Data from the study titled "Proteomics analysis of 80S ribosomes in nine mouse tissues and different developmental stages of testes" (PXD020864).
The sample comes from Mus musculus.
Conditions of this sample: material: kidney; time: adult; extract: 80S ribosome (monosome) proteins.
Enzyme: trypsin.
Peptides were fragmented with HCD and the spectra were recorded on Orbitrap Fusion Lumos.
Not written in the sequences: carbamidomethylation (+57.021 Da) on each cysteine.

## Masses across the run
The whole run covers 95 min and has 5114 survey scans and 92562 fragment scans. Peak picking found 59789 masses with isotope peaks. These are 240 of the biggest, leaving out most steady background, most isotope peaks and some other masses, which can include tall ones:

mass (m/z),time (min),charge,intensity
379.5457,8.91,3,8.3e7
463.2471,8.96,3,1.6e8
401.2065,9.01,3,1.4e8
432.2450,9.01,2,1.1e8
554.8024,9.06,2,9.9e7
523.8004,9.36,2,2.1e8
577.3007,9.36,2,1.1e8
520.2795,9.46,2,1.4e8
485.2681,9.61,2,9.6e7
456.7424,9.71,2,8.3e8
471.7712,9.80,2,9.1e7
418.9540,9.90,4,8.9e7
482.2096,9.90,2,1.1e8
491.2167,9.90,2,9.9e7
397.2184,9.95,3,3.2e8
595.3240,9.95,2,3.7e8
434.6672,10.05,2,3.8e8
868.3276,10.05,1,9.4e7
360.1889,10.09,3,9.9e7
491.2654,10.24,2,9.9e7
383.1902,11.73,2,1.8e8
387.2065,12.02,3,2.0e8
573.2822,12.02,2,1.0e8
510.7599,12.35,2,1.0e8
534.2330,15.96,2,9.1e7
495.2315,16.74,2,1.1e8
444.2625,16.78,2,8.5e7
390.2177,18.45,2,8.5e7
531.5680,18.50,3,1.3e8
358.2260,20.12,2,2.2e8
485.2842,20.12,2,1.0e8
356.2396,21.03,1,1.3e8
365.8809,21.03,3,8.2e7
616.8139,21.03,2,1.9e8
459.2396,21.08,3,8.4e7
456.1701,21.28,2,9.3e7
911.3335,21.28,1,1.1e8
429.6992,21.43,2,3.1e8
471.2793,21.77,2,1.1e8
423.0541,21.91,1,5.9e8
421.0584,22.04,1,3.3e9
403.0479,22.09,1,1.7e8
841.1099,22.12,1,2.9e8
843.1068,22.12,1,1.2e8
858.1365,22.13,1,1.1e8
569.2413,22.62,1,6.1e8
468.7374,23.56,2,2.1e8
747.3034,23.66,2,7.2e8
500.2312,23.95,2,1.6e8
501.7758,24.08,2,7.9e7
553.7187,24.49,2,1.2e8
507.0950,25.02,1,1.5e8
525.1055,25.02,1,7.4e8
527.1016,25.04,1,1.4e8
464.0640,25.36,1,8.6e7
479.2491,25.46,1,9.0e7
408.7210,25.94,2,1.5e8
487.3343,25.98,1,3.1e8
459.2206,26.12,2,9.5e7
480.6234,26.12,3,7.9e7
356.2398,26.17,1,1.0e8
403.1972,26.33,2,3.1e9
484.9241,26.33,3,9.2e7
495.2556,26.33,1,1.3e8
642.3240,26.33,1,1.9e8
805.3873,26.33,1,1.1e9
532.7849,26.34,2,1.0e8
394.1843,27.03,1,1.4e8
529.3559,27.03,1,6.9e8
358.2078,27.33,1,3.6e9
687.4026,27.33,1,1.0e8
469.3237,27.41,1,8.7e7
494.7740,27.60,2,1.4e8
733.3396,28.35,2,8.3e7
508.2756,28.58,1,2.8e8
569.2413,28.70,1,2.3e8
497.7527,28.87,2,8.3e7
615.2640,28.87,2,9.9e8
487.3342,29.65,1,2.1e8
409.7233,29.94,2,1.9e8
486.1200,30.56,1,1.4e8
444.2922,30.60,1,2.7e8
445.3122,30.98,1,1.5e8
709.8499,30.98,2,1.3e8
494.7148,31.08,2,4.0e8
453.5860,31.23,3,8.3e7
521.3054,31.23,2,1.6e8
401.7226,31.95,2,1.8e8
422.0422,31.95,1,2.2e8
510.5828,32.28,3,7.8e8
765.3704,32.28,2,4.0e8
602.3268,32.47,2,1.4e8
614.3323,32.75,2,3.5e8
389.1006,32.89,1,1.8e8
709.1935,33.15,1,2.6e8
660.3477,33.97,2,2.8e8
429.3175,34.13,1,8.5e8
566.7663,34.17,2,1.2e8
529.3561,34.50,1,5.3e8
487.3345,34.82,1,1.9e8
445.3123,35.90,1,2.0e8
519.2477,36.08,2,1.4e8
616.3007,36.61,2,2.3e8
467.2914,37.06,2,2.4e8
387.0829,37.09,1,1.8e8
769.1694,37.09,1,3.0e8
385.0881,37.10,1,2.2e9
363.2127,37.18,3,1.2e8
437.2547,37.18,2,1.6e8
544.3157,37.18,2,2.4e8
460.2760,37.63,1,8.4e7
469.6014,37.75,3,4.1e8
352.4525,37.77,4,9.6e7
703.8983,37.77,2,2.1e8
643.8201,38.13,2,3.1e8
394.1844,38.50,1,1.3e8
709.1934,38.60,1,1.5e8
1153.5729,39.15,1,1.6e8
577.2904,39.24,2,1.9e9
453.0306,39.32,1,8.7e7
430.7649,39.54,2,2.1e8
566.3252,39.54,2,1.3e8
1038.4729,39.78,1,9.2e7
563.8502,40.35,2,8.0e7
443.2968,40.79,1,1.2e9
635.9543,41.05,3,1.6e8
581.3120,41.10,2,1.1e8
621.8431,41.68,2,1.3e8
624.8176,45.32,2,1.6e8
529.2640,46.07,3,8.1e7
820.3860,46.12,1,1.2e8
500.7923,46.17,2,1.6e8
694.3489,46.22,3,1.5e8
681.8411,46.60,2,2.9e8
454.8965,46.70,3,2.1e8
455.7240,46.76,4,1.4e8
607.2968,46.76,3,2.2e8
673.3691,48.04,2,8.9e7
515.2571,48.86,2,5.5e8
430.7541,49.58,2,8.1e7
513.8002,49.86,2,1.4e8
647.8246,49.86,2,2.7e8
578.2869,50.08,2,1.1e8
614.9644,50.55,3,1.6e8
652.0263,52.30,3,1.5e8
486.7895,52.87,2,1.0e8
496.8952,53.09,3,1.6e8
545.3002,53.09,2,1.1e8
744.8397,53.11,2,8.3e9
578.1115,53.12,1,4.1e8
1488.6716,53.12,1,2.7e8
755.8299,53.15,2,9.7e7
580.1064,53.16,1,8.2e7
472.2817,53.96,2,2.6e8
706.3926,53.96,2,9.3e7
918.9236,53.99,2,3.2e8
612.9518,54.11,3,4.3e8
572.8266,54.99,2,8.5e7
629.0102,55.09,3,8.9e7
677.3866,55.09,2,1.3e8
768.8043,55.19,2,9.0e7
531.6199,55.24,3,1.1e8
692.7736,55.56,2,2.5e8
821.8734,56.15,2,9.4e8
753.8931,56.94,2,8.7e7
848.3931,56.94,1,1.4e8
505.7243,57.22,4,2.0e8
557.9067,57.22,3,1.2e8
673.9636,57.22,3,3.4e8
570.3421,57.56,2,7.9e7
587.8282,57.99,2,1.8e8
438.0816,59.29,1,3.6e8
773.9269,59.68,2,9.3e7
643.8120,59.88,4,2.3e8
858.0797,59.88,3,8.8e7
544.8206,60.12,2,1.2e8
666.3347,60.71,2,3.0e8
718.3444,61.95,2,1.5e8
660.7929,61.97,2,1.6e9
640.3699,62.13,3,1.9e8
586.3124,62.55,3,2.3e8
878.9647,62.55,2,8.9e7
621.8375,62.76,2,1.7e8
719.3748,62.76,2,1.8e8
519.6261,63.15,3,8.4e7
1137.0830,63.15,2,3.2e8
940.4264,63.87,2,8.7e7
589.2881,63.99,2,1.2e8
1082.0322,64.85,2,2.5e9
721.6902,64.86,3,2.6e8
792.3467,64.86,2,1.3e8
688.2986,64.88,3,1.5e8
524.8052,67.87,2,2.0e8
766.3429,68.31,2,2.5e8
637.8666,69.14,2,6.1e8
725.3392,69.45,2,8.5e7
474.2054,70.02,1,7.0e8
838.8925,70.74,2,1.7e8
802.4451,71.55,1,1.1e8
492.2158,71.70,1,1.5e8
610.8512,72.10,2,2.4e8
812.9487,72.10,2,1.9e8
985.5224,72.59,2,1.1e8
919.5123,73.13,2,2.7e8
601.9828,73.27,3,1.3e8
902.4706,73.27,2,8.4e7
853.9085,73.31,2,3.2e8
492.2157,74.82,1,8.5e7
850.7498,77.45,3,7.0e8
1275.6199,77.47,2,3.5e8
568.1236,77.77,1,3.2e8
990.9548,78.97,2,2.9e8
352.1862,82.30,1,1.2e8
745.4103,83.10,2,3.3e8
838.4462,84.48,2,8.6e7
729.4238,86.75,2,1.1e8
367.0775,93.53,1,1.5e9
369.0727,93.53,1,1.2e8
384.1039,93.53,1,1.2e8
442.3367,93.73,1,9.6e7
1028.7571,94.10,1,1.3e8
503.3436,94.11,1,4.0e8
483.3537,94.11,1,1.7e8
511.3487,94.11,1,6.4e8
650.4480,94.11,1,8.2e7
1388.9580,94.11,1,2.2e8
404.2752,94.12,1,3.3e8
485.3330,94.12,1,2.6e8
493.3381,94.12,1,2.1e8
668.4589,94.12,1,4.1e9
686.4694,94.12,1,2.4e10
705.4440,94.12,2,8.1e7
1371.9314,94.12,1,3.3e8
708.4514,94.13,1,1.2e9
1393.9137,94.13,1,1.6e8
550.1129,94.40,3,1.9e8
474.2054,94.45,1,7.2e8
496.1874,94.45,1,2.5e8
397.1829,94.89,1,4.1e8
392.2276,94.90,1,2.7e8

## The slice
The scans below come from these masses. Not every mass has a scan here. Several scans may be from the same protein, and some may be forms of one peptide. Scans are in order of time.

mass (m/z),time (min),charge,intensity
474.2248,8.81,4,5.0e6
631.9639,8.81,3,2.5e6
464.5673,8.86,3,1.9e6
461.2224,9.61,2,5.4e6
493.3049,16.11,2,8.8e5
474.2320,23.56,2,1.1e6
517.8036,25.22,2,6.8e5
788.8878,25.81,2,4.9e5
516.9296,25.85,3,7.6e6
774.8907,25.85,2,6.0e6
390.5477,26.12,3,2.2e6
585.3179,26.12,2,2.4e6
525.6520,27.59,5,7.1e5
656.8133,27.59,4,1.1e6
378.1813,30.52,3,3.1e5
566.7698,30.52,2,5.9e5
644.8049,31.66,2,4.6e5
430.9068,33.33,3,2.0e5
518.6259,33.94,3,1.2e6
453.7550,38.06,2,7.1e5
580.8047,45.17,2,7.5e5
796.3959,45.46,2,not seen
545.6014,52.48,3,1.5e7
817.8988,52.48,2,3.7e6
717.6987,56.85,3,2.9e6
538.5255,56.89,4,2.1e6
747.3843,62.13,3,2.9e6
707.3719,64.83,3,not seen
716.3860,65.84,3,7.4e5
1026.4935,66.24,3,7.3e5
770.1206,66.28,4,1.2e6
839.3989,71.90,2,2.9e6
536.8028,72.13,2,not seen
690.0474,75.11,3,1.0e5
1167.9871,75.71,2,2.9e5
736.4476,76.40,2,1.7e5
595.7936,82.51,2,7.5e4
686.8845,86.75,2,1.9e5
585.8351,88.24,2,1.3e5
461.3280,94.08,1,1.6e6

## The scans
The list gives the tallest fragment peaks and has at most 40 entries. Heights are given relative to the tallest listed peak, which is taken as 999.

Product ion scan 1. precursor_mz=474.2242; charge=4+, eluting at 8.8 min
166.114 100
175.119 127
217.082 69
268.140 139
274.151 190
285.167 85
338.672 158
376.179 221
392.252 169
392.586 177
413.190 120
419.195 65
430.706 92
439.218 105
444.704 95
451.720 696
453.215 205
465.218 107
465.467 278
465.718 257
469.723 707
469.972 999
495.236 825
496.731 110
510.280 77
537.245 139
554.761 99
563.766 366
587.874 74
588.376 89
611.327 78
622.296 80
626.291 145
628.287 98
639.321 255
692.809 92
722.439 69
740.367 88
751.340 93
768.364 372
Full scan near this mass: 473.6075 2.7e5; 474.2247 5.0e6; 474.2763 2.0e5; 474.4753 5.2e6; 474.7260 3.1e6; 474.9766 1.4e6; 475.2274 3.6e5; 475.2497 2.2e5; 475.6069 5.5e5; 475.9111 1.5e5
Matched peaks:
175.119 y1
166.114 y2++
274.151 y4++
338.672 y5++
451.720 y7++
495.236 y8++
563.766 y9++
376.179 y9+++
628.287 y10++
419.195 y10+++
692.809 y11++
537.245 y13+++
285.167 b2
510.280 b4
639.321 b5
768.364 b6
453.215 b7++
496.731 b8++
554.761 y9-H2O++
268.140 b2-NH3
622.296 b5-NH3
751.340 b6-NH3
444.704 b7-NH3++
611.327 a5
740.367 a6
469.723 p-H2O++++
469.972 p-NH3++++
217.082 internal ES
Candidates, best first:
1. QRPQEEHSPEESERR 99%

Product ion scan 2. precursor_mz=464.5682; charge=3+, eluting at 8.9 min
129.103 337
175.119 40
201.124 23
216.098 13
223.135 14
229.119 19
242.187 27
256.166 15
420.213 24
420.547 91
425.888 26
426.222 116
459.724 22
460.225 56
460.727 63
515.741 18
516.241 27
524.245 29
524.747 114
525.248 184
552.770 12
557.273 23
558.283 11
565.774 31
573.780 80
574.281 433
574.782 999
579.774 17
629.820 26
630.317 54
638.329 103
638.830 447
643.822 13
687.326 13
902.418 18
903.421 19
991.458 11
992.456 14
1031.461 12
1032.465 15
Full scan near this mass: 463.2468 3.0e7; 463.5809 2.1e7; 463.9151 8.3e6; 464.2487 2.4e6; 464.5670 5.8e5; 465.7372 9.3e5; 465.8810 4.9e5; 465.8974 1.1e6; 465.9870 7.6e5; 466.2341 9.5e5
Matched peaks: nothing assigned
Candidates, best first: not identified

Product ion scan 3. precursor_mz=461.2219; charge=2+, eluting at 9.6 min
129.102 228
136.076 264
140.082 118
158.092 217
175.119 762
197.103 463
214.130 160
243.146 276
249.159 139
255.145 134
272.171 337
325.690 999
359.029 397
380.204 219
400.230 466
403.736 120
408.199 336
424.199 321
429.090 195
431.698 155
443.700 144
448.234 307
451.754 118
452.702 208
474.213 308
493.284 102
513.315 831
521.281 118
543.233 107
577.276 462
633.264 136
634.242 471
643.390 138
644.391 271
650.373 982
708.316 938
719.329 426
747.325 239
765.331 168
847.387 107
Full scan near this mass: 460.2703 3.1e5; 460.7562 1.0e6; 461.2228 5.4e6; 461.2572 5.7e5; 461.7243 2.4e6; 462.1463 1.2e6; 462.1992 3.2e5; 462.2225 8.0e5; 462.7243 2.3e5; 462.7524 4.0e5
Matched peaks:
175.119 y1
448.234 y3
577.276 y4
708.316 y5
214.130 b2
474.213 b4
634.242 b5
747.325 b6
158.092 y1-NH3
847.387 y6-NH3
424.199 y6-NH3++
197.103 b2-NH3
719.329 a6
Candidates, best first:
1. GRMECIR 98%

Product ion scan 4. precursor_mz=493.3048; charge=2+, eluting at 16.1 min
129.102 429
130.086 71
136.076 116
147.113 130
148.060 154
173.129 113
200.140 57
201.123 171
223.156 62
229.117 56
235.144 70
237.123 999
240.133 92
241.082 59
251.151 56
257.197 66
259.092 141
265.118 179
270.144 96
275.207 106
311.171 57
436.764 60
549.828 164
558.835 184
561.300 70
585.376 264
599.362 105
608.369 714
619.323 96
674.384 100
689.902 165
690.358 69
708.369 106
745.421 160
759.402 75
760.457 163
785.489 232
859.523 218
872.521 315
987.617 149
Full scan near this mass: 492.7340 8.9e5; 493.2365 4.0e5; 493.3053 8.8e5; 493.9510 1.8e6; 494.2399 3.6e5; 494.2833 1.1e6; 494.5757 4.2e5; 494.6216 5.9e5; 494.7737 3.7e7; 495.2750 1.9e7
Matched peaks:
147.113 y1
275.207 y2
585.376 y5
785.489 y7
872.521 y8
436.764 y8++
201.123 b2
129.102 y1-H2O
130.086 y1-NH3
257.197 y2-H2O
270.144 b3-H2O
173.129 a2
311.171 internal PNV
Candidates, best first:
1. ISSLPNVKK 99%

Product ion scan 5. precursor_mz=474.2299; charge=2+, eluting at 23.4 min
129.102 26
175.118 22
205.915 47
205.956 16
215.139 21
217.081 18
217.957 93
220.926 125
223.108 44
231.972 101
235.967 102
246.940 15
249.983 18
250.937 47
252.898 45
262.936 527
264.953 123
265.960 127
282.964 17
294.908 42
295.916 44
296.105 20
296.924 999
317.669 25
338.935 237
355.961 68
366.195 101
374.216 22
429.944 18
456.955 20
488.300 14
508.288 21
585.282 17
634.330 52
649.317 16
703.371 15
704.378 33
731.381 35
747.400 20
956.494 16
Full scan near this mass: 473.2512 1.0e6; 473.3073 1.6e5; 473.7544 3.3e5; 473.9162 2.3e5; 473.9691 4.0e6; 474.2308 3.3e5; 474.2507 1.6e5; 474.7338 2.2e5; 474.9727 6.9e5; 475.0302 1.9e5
Matched peaks:
175.118 y1
634.330 y5
317.669 y5++
731.381 y6
366.195 y6++
217.081 b2
Candidates, best first:
1. TDPPTFNR 90%

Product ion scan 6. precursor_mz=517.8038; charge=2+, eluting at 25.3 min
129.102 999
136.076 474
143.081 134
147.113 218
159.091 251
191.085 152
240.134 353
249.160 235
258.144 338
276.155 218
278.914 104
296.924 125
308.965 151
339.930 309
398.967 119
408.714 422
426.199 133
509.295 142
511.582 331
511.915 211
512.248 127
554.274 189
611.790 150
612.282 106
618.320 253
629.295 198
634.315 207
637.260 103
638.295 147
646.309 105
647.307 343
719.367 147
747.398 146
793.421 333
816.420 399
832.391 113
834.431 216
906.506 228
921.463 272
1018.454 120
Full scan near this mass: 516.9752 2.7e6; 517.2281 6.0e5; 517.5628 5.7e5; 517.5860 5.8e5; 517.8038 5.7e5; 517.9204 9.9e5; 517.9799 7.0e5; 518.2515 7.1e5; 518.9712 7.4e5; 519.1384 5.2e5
Matched peaks:
147.113 y1
793.421 y7
906.506 y8
129.102 y1-H2O
719.367 y6-NH3
509.295 p-NH3++
Candidates, best first:
1. KLGIQSFNK 90%

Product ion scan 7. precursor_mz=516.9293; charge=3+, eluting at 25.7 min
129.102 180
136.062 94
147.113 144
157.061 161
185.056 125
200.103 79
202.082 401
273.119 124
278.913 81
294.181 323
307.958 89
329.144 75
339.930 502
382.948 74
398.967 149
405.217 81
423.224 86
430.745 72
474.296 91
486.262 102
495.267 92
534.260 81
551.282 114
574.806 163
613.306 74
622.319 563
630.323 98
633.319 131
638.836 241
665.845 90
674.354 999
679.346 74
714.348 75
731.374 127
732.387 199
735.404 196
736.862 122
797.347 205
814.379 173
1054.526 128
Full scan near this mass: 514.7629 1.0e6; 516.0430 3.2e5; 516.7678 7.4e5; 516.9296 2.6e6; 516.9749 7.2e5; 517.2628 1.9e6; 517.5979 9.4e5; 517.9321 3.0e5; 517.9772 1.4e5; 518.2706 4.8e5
Matched peaks:
147.113 y1
294.181 y2
423.224 y3
551.282 y4
622.319 y5
735.404 y6
574.806 y9++
638.836 y10++
674.354 y11++
731.374 y12++
202.082 b2
273.119 b3
814.379 b7
129.102 y1-H2O
405.217 y3-H2O
534.260 y4-NH3
630.323 y10-NH3++
665.845 y11-NH3++
185.056 b2-NH3
797.347 b7-NH3
200.103 internal AQ
329.144 internal AQE
Candidates, best first:
1. SNAQRQEIAQEFK 99%

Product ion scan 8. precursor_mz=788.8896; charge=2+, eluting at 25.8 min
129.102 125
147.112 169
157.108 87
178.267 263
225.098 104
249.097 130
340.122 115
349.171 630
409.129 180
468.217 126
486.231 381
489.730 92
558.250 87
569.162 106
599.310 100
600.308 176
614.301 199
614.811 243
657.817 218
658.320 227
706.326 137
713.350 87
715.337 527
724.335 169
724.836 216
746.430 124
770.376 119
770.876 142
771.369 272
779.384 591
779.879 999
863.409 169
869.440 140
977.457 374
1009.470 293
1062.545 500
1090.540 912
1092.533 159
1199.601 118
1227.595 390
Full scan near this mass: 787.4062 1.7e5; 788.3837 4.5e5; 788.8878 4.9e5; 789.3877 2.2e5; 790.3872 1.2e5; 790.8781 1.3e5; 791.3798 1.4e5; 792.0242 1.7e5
Matched peaks:
147.112 y1
349.171 y3
486.231 y4
599.310 y5
713.350 y6
863.409 b8
977.457 b9
1090.540 b10
1227.595 b11
614.301 b11++
657.817 b12++
715.337 b13++
129.102 y1-H2O
468.217 y4-H2O
706.326 b13-H2O++
1062.545 a10
1199.601 a11
779.384 p-H2O++
779.879 p-NH3++
225.098 internal HS
340.122 internal HSD
600.308 y5 iso1
658.320 b12++ iso1
Candidates, best first:
1. RGPQGYGFNLHSDK with an M+1 precursor 90%

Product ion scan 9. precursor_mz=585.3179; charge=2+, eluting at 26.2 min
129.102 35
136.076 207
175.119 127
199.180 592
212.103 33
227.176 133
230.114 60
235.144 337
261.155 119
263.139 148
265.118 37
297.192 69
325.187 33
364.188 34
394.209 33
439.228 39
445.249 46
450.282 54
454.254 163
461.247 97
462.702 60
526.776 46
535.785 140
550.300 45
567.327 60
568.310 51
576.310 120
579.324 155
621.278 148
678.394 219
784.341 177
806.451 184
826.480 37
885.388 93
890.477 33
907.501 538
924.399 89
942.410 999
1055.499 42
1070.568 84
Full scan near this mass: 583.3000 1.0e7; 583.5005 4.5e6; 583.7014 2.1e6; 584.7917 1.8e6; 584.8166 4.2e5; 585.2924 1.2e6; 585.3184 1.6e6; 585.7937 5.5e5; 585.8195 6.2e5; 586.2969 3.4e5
Matched peaks:
175.119 y1
450.282 y3
579.324 y4
678.394 y5
806.451 y6
907.501 y7
454.254 y7++
1070.568 y8
535.785 y8++
263.139 b2
364.188 b3
890.477 y7-NH3
445.249 y7-H2O++
526.776 y8-H2O++
235.144 a2
576.310 p-H2O++
212.103 internal TQ-H2O
230.114 internal TQ
265.118 internal YT
136.076 imm Y
Candidates, best first:
1. VYTQVEFKR 99%
Probably mixed in: LIGTYCGTQR, 2+, precursor 584.79. Ions: b2 227.176, y4 461.247, y5 621.278, y6 784.341, y7 885.388, y8 942.410, y9 1055.499

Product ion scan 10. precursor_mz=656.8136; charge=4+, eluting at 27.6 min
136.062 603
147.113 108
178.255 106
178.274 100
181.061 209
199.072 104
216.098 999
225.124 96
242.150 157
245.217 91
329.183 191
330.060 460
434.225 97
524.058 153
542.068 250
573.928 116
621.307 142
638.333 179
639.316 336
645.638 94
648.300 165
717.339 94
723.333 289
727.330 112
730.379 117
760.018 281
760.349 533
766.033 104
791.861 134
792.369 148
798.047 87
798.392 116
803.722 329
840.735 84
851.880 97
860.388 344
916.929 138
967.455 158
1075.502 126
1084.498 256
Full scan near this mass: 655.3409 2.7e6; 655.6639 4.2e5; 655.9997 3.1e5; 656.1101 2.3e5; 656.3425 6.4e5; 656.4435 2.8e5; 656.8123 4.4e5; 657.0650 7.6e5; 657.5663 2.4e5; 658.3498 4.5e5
Matched peaks:
147.113 y1
730.379 y7
434.225 y8++
727.330 y14++
791.861 y15++
860.388 y16++
573.928 y16+++
916.929 y17++
967.455 y18++
1084.498 y20++
723.333 y20+++
766.033 y21+++
803.722 y22+++
216.098 b2
329.183 b3
851.880 y16-NH3++
1075.502 y20-H2O++
199.072 b2-NH3
242.150 internal QL
792.369 y15++ iso1
Candidates, best first:
1. SQLQSFTIHEDAVEGDHSGHSSKK 90%

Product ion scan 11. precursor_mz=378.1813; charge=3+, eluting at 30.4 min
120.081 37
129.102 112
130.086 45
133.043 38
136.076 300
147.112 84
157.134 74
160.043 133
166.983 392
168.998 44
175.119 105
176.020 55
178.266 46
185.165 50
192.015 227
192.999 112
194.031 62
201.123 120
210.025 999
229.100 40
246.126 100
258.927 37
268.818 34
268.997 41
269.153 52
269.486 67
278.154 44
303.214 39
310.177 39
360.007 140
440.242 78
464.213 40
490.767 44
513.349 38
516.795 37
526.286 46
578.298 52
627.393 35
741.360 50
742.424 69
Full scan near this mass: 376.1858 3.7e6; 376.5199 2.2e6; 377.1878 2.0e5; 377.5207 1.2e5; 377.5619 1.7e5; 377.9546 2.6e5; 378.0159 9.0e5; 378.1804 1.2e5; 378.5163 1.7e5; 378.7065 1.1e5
Matched peaks:
147.112 y1
278.154 y2
578.298 y5
741.360 y6
129.102 y1-H2O
130.086 y1-NH3
136.076 imm Y
Candidates, best first:
1. YDLYGKDMK 90%

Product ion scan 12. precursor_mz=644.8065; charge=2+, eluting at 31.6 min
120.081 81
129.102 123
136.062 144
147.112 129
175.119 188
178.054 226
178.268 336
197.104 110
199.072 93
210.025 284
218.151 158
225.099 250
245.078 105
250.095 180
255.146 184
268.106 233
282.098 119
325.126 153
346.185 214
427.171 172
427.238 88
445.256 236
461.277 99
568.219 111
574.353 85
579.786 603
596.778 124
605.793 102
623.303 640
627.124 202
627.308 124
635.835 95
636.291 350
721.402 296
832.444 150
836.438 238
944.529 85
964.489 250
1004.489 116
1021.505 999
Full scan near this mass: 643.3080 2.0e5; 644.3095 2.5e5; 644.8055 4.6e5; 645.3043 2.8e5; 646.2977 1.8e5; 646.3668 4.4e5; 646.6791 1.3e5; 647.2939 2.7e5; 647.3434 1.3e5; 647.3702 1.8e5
Matched peaks:
175.119 y1
346.185 y3
445.256 y4
721.402 y6
836.438 y7
964.489 y8
1021.505 y9
579.786 y10++
268.106 b2
325.126 b3
568.219 b5
1004.489 y9-NH3
250.095 b2-H2O
636.291 p-NH3++
Candidates, best first:
1. [Carbamyl]-SHGQDYLVGNR 90%

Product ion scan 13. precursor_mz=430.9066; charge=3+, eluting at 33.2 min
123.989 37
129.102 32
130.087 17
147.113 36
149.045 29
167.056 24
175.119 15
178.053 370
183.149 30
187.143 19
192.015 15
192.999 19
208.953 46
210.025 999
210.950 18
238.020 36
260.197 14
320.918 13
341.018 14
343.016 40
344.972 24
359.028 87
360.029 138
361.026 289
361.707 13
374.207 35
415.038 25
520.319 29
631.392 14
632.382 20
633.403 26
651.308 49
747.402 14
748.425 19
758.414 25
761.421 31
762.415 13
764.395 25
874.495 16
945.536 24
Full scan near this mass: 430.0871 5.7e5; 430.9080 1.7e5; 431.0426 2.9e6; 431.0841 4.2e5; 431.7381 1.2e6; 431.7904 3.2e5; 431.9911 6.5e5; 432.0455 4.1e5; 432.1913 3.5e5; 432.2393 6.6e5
Matched peaks:
147.113 y1
632.382 y5
761.421 y6
874.495 y7
945.536 y8
129.102 y1-H2O
130.087 y1-NH3
187.143 a2
Candidates, best first:
1. ITMAIETVREK 90%

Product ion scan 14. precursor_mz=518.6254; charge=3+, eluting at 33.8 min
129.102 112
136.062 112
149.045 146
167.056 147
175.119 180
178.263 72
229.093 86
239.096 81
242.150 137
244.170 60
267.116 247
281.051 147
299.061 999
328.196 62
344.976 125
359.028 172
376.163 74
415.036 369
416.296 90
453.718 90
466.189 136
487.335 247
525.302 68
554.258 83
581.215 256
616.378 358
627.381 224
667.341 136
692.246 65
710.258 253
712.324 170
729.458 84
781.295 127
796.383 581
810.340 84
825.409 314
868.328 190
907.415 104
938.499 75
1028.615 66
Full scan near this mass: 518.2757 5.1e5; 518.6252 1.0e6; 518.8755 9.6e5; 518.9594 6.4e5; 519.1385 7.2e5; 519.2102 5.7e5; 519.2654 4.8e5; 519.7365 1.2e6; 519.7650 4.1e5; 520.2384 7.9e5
Matched peaks:
175.119 y1
416.296 y3
487.335 y4
244.170 y4++
616.378 y5
729.458 y6
1028.615 y9
627.381 y11++
712.324 b8
825.409 b9
938.499 b10
525.302 internal PKGEL
Candidates, best first:
1. GGGEPKGELLEAIKR 99%

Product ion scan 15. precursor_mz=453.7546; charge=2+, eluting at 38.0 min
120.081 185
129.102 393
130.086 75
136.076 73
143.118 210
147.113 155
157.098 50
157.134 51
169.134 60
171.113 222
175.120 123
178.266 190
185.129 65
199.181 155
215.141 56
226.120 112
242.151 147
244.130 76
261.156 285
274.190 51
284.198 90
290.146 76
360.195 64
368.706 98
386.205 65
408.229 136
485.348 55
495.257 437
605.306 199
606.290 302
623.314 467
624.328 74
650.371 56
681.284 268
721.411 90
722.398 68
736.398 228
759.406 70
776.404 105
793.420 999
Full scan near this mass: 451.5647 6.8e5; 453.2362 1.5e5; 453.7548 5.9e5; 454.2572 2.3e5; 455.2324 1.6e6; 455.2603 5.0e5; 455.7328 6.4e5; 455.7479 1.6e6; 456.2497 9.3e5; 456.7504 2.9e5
Matched peaks:
147.113 y1
261.156 y2
408.229 y3
495.257 y4
623.314 y5
736.398 y6
368.706 y6++
793.420 y7
171.113 b2
284.198 b3
129.102 y1-H2O
130.086 y1-NH3
244.130 y2-NH3
605.306 y5-H2O
606.290 y5-NH3
143.118 a2
242.151 internal IQ
386.205 internal GIQS
120.081 imm F
Candidates, best first:
1. LGIQSFNK 99%

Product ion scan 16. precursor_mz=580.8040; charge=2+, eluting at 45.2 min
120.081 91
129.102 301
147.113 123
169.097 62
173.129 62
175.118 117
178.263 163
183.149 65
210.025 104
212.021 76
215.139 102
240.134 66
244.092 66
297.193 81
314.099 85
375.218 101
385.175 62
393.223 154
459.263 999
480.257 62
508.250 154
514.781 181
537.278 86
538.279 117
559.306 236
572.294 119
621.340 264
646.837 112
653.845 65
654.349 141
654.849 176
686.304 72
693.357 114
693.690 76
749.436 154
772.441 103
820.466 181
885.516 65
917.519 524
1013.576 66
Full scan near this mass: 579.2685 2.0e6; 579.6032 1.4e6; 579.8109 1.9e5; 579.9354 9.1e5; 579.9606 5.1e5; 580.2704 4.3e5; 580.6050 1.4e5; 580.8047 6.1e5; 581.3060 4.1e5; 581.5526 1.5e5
Matched peaks:
175.118 y1
393.223 y3
508.250 y4
621.340 y5
749.436 y6
375.218 y6++
820.466 y7
917.519 y8
459.263 y8++
244.092 b2
514.781 y9-H2O++
572.294 p-NH3++
169.097 internal PA
297.193 internal PAK
120.081 imm F
Candidates, best first:
1. [Carbamyl]-AEPAKIDAFR 85%

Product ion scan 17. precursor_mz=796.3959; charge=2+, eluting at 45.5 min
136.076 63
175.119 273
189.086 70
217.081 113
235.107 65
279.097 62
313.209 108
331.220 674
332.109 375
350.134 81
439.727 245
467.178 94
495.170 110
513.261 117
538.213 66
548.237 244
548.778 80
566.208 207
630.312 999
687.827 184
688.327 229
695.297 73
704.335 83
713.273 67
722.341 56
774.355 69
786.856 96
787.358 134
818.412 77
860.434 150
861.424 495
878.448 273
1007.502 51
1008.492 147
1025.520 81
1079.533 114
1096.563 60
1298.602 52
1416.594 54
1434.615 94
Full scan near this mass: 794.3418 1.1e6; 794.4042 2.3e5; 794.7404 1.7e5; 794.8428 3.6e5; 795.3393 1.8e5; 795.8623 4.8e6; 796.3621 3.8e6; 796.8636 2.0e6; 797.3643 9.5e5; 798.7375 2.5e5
Matched peaks:
1298.602 b11
630.312 y10-NH3++
Candidates, best first:
1. [Carbamyl]-SNAQRQEIAQEFK 20%
2. PPVYDDGPHWPRR 10%

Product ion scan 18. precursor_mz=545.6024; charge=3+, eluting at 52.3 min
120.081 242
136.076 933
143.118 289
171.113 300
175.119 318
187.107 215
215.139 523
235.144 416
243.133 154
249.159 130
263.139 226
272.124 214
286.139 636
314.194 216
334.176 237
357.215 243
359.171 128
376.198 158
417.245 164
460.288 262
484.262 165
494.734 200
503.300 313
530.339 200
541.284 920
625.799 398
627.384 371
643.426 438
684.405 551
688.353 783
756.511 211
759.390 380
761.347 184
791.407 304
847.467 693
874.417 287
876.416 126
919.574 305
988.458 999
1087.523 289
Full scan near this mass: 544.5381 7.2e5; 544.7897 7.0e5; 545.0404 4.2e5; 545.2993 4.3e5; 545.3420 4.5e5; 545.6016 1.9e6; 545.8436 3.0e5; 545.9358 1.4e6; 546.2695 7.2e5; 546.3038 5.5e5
Matched peaks:
175.119 y1
484.262 y4
541.284 y5
688.353 y6
759.390 y7
874.417 y8
988.458 y9
494.734 y9++
1087.523 y10
625.799 y11++
171.113 b2
286.139 b3
876.416 b8
143.118 a2
235.144 internal VY-CO
263.139 internal VY
272.124 internal GDV
120.081 imm F
136.076 imm Y
Candidates, best first:
1. LGDVYVNDAFGTAHR 99%
Probably mixed in: EIYGPILER, 2+, precursor 545.30. Ions: b2 243.133, y3 417.245, y5 627.384, y6 684.405, y7 847.467

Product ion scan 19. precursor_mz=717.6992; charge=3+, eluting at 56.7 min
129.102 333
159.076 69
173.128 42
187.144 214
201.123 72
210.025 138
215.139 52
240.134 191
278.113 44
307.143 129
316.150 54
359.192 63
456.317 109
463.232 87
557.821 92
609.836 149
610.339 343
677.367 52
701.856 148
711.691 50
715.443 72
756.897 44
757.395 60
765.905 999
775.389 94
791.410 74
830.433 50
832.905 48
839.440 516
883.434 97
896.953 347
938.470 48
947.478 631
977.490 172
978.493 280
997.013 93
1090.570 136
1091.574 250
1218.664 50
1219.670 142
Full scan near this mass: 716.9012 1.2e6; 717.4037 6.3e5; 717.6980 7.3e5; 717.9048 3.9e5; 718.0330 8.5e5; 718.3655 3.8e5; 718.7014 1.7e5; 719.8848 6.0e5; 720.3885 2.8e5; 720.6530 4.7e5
Matched peaks:
715.443 y6
557.821 y10++
765.905 y14++
839.440 y15++
896.953 y16++
947.478 y17++
997.013 y18++
159.076 b2
359.192 b4
129.102 y1-H2O
756.897 y14-H2O++
757.395 y14-NH3++
830.433 y15-H2O++
938.470 y17-H2O++
240.134 b3-H2O
711.691 p-H2O+++
173.128 internal TV-CO
201.123 internal TV
316.150 internal VTD
Candidates, best first:
1. GTVTDFPGFDGRADAEVLRK 90%

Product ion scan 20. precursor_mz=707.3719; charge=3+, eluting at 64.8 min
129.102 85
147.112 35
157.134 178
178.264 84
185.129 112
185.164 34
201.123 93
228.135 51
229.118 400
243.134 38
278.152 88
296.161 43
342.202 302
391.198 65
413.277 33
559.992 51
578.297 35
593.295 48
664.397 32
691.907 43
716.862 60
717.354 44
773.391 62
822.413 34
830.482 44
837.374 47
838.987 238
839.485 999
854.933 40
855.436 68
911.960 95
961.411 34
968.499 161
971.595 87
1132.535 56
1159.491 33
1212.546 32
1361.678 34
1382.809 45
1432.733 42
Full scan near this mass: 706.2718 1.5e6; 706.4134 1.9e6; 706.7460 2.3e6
Compared with scan 11, this peptide measures about 987.57 Da heavier. Recurring here: scan 11's y1, y2 and y5.
Matched peaks:
147.112 y1
278.152 y2
578.297 y5
1132.535 y9
1361.678 y11
1432.733 y12
716.862 y12++
854.933 y14++
911.960 y15++
968.499 y16++
185.129 b2
129.102 y1-H2O
157.134 a2
391.198 internal LNY
855.436 y14++ iso1
Candidates, best first:
1. AILNYIATKYDLYGKDMK 99%

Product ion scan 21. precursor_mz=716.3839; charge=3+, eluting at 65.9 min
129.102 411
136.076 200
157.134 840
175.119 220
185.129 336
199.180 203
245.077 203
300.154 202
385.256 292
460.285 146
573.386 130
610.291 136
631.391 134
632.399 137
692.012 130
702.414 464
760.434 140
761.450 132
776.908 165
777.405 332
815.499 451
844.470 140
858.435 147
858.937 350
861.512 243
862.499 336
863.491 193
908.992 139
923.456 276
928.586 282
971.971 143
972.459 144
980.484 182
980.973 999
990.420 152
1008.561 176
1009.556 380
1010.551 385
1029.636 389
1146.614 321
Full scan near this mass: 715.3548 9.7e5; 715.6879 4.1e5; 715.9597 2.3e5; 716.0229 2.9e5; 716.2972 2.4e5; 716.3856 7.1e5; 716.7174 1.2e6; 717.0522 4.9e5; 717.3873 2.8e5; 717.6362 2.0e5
Matched peaks:
175.119 y1
460.285 y4
702.414 y6
815.499 y7
928.586 y8
1029.636 y9
844.470 y16++
908.992 y17++
990.420 b10
610.291 b12++
Candidates, best first:
1. KAMEGAGTDEKTLIEILATR 90%
Probably mixed in: ALDEYYDKHFTEFVPLR, 3+, precursor 715.02. Ions: b2 185.129, b3 300.154, y3 385.256, y5 631.391, y6 760.434

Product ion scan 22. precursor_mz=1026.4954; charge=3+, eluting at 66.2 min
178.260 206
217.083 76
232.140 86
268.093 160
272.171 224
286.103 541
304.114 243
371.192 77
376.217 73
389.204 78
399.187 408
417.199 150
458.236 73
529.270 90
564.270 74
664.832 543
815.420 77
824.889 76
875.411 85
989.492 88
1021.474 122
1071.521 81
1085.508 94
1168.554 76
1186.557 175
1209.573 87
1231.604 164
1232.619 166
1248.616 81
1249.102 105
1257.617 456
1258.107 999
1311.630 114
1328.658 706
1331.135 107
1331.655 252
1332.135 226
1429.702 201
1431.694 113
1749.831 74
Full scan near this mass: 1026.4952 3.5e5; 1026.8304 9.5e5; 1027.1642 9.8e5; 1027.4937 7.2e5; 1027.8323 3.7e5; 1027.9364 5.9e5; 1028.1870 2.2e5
Matched peaks:
232.140 y2
458.236 y4
529.270 y5
1021.474 y9
1231.604 y11
1328.658 y12
664.832 y12++
1429.702 y13
1257.617 y22++
1331.135 y23++
217.083 b2
304.114 b3
417.199 b4
564.270 b5
824.889 b14++
1749.831 b15
875.411 b15++
1311.630 y12-NH3
1248.616 y22-H2O++
1249.102 y22-NH3++
286.103 b3-H2O
399.187 b4-H2O
389.204 a4
1258.107 y22++ iso1
Candidates, best first:
1. DTSLFPFEKEGPHYTPPISNYQAPEGR 90%

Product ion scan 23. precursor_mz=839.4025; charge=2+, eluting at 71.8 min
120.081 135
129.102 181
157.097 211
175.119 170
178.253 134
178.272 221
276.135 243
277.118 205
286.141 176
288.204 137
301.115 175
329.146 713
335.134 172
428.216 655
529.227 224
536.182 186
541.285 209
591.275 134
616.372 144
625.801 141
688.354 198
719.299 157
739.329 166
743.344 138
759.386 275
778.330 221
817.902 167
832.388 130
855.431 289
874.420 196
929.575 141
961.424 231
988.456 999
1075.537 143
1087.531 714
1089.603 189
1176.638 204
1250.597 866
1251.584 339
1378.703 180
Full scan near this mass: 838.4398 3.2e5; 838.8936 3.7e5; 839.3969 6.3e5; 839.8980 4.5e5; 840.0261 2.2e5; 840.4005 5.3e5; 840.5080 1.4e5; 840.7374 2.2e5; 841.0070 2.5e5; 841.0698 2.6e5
Compared with scan 18, the neutral mass is about 43.01 Da heavier. Shared peaks include scan 18's y1, y5, y6, y7, y8, y9, y10 and y11++. Shifted by that mass: scan 18's b3 to 329.146.
Matched peaks:
175.119 y1
541.285 y5
688.354 y6
759.386 y7
874.420 y8
988.456 y9
1087.531 y10
1250.597 y11
625.801 y11++
157.097 b1
329.146 b3
428.216 b4
591.275 b5
743.344 b14-H2O++
129.102 a1
276.135 internal AFG
301.115 internal NDA
120.081 imm F
Candidates, best first:
1. [Carbamyl]-LGDVYVNDAFGTAHR 90%

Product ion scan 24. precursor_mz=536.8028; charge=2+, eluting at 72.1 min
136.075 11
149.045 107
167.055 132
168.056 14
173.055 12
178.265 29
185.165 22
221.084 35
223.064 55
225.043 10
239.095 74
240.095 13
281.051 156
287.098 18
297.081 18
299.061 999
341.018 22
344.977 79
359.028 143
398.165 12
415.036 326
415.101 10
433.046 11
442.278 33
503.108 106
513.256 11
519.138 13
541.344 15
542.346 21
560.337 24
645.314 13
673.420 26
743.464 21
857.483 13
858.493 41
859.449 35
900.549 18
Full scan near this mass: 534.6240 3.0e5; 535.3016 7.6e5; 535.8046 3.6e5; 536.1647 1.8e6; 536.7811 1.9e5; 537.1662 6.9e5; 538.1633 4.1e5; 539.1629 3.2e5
Matched peaks:
900.549 y8
173.055 b2
Candidates, best first:
1. DGLPQKSTVK 60%

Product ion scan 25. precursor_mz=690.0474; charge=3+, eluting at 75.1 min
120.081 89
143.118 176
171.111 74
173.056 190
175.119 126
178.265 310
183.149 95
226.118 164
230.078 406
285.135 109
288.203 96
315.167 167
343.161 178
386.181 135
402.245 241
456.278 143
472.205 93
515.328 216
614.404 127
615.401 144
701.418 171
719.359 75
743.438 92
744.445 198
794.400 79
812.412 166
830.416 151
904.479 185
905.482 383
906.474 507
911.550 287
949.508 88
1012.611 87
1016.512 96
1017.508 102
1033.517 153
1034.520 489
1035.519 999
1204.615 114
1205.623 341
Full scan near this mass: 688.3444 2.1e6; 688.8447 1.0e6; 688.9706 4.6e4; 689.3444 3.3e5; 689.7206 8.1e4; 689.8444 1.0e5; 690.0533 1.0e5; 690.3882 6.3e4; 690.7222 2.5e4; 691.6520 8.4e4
Matched peaks:
701.418 y7
911.550 y9
456.278 y9++
1012.611 y10
285.135 b2
386.181 b3
830.416 b7
812.412 b7-H2O
120.081 imm F
Candidates, best first:
1. FHTPISFPQTPLAALAVEK with an M+1 precursor 90%

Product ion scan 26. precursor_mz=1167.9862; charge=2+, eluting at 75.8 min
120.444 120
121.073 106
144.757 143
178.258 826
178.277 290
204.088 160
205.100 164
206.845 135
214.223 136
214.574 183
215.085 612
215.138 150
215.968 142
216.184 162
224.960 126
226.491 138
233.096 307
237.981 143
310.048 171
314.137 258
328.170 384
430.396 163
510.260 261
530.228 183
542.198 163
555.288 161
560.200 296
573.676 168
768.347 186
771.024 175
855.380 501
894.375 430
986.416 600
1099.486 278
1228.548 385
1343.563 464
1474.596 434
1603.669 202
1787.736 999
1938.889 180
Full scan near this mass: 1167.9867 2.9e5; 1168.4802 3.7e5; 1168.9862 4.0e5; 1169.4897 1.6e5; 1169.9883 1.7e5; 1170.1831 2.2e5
Matched peaks:
510.260 y4
768.347 y6
855.380 y7
986.416 y8
1099.486 y9
1228.548 y10
1343.563 y11
1474.596 y12
1603.669 y13
1787.736 y15
894.375 y15++
233.096 b2
215.085 b2-H2O
328.170 b3-H2O
530.228 b5-H2O
205.100 a2
215.138 internal TL
314.137 internal PSE
560.200 internal PSEMD
Candidates, best first:
1. MTLSDPSEMDELMSEEAYEK 99%

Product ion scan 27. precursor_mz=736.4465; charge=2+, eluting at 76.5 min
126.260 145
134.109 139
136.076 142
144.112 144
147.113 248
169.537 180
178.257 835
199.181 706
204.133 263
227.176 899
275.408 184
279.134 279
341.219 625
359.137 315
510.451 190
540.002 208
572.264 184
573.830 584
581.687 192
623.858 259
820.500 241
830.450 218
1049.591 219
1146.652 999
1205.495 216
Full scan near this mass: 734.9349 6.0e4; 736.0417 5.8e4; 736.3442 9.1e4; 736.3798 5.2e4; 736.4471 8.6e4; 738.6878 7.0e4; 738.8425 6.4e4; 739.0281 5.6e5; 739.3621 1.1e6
Matched peaks:
147.113 y1
204.133 y2
820.500 y8
1049.591 y10
1146.652 y11
573.830 y11++
227.176 b2
199.181 a2
341.219 internal VGAI
136.076 imm Y
Candidates, best first:
1. LLVPTQYVGAIIGK 90%

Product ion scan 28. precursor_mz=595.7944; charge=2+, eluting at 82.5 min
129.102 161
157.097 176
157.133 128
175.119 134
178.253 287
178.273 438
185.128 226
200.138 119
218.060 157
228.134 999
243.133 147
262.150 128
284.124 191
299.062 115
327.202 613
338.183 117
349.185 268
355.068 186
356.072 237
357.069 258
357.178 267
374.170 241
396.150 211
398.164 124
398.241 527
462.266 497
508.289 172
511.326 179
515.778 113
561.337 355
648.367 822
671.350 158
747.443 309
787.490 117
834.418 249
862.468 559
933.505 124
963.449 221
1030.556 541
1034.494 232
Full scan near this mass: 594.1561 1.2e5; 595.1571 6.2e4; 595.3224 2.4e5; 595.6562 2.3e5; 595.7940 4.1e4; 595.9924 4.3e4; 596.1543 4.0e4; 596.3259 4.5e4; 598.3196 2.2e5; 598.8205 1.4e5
Matched peaks:
175.119 y1
338.183 y2
508.289 y4
671.350 y5
834.418 y6
963.449 y7
1034.494 y8
157.097 b1
228.134 b2
357.178 b3
129.102 a1
200.138 a2
Candidates, best first:
1. [Carbamyl]-LAEYYGLYR 85%

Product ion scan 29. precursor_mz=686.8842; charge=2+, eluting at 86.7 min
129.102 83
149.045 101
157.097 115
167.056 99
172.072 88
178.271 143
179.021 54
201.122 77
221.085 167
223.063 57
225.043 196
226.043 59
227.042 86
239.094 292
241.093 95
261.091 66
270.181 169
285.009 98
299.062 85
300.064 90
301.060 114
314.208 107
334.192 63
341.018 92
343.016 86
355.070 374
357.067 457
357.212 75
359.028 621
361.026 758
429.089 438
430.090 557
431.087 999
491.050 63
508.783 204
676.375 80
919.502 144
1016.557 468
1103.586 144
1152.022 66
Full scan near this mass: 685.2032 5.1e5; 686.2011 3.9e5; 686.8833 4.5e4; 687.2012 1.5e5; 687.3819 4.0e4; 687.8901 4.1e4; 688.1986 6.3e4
Matched peaks:
676.375 y6
919.502 y9
1016.557 y10
508.783 y10++
1103.586 y11
157.097 b1
270.181 b2
357.212 b3
129.102 a1
Candidates, best first:
1. [Carbamyl]-LLSPGSVMLVSAR 40%

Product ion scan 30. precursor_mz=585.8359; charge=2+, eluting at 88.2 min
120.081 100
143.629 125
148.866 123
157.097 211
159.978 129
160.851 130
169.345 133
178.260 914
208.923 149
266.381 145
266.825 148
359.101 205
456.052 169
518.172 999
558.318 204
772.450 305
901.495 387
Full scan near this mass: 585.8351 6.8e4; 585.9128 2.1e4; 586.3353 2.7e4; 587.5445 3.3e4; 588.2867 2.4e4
Matched peaks:
772.450 y6
901.495 y7
157.097 b2
558.318 y4-H2O
Candidates, best first:
1. VGLEPVSKWR 90%

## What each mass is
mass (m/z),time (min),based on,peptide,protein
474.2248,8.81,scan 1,QRPQEEHSPEESERR,Mrpl40
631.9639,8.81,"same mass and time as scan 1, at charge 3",QRPQEEHSPEESERR,Mrpl40
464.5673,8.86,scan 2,unlabelled,-
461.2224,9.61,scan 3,GRMECIR,Gsta1 (or a close relative)
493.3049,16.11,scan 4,ISSLPNVKK,Gsta1 (or a close relative)
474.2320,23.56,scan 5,TDPPTFNR,Atp6v0a4
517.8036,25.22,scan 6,KLGIQSFNK,Cd34
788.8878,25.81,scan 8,RGPQGYGFNLHSDK with an M+1 precursor,Nherf2
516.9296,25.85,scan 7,SNAQRQEIAQEFK,Anxa5
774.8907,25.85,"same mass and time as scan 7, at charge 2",SNAQRQEIAQEFK,Anxa5
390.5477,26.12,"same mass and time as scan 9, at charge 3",VYTQVEFKR,Mrpl40
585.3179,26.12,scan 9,VYTQVEFKR,Mrpl40
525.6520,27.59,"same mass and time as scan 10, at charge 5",SQLQSFTIHEDAVEGDHSGHSSKK,Atp6v0a4
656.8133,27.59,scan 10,SQLQSFTIHEDAVEGDHSGHSSKK,Atp6v0a4
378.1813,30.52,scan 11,YDLYGKDMK,Gsta1 (or a close relative)
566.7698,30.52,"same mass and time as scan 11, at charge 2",YDLYGKDMK,Gsta1 (or a close relative)
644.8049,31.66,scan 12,[Carbamyl]-SHGQDYLVGNR,Gsta1 (or a close relative)
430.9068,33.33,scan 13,ITMAIETVREK,Tcn2
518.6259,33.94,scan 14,GGGEPKGELLEAIKR,Sod2
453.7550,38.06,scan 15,LGIQSFNK,Cd34
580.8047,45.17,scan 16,[Carbamyl]-AEPAKIDAFR,Pgk1
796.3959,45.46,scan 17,[Carbamyl]-SNAQRQEIAQEFK (only a guess),"Anxa5, if the peptide is right"
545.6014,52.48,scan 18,LGDVYVNDAFGTAHR,Pgk1 (or a close relative)
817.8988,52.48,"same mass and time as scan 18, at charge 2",LGDVYVNDAFGTAHR,Pgk1 (or a close relative)
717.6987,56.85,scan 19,GTVTDFPGFDGRADAEVLRK,Anxa5
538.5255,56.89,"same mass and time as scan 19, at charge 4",GTVTDFPGFDGRADAEVLRK,Anxa5
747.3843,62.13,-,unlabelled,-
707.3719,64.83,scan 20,AILNYIATKYDLYGKDMK,Gsta1 (or a close relative)
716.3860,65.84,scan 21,KAMEGAGTDEKTLIEILATR,Anxa6
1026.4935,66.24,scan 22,DTSLFPFEKEGPHYTPPISNYQAPEGR,Mrpl40
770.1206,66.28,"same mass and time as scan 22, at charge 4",DTSLFPFEKEGPHYTPPISNYQAPEGR,Mrpl40
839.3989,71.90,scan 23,[Carbamyl]-LGDVYVNDAFGTAHR,Pgk1 (or a close relative)
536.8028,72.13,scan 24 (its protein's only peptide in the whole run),DGLPQKSTVK (uncertain),"Synpo2, if the peptide is right (rests on one peptide)"
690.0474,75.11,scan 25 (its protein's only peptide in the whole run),FHTPISFPQTPLAALAVEK with an M+1 precursor,Them7 (rests on one peptide)
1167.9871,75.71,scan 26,MTLSDPSEMDELMSEEAYEK,Gcsh
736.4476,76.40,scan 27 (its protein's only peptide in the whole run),LLVPTQYVGAIIGK,Igf2bp1 (rests on one peptide)
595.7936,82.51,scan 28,[Carbamyl]-LAEYYGLYR,Mrpl38
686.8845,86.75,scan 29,[Carbamyl]-LLSPGSVMLVSAR (only a guess),"Spr, if the peptide is right"
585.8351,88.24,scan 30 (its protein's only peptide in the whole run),VGLEPVSKWR,Alkbh1 (rests on one peptide)
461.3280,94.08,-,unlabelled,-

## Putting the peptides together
- Scans 1, 9 and 22: 3 peptides of Large ribosomal subunit protein mL40 (Mrpl40, Q9Z2Q5). These scans cover residues 100-114, 165-191 and 198-206 of its 206 residues.
- Scans 3, 4, 11, 12 and 20: 5 peptides of Glutathione S-transferase A1 (Gsta1, P13745). These scans cover residues 14-20, 70-87, 142-152 and 188-196 of its 223 residues. Each could also come from a close relative.
- Scans 5 and 10: 2 peptides of V-type proton ATPase 116 kDa subunit a 4 (Atp6v0a4, Q920R6). These scans cover residues 361-368 and 669-692 of its 833 residues.
- Scans 6 and 15: 2 peptides of Hematopoietic progenitor cell antigen CD34 (Cd34, Q64314). These scans cover residues 266-274 of its 382 residues.
- Scans 7 and 19: 2 peptides of Annexin A5 (Anxa5, P48036). These scans cover residues 5-24 and 44-56 of its 319 residues. Scan 17 may belong here too.
- Scans 16, 18 and 23: 2 peptides of Phosphoglycerate kinase 1 (Pgk1, P09411). These scans cover residues 142-151 and 157-171 of its 417 residues. 1 of the peptides could also come from a close relative.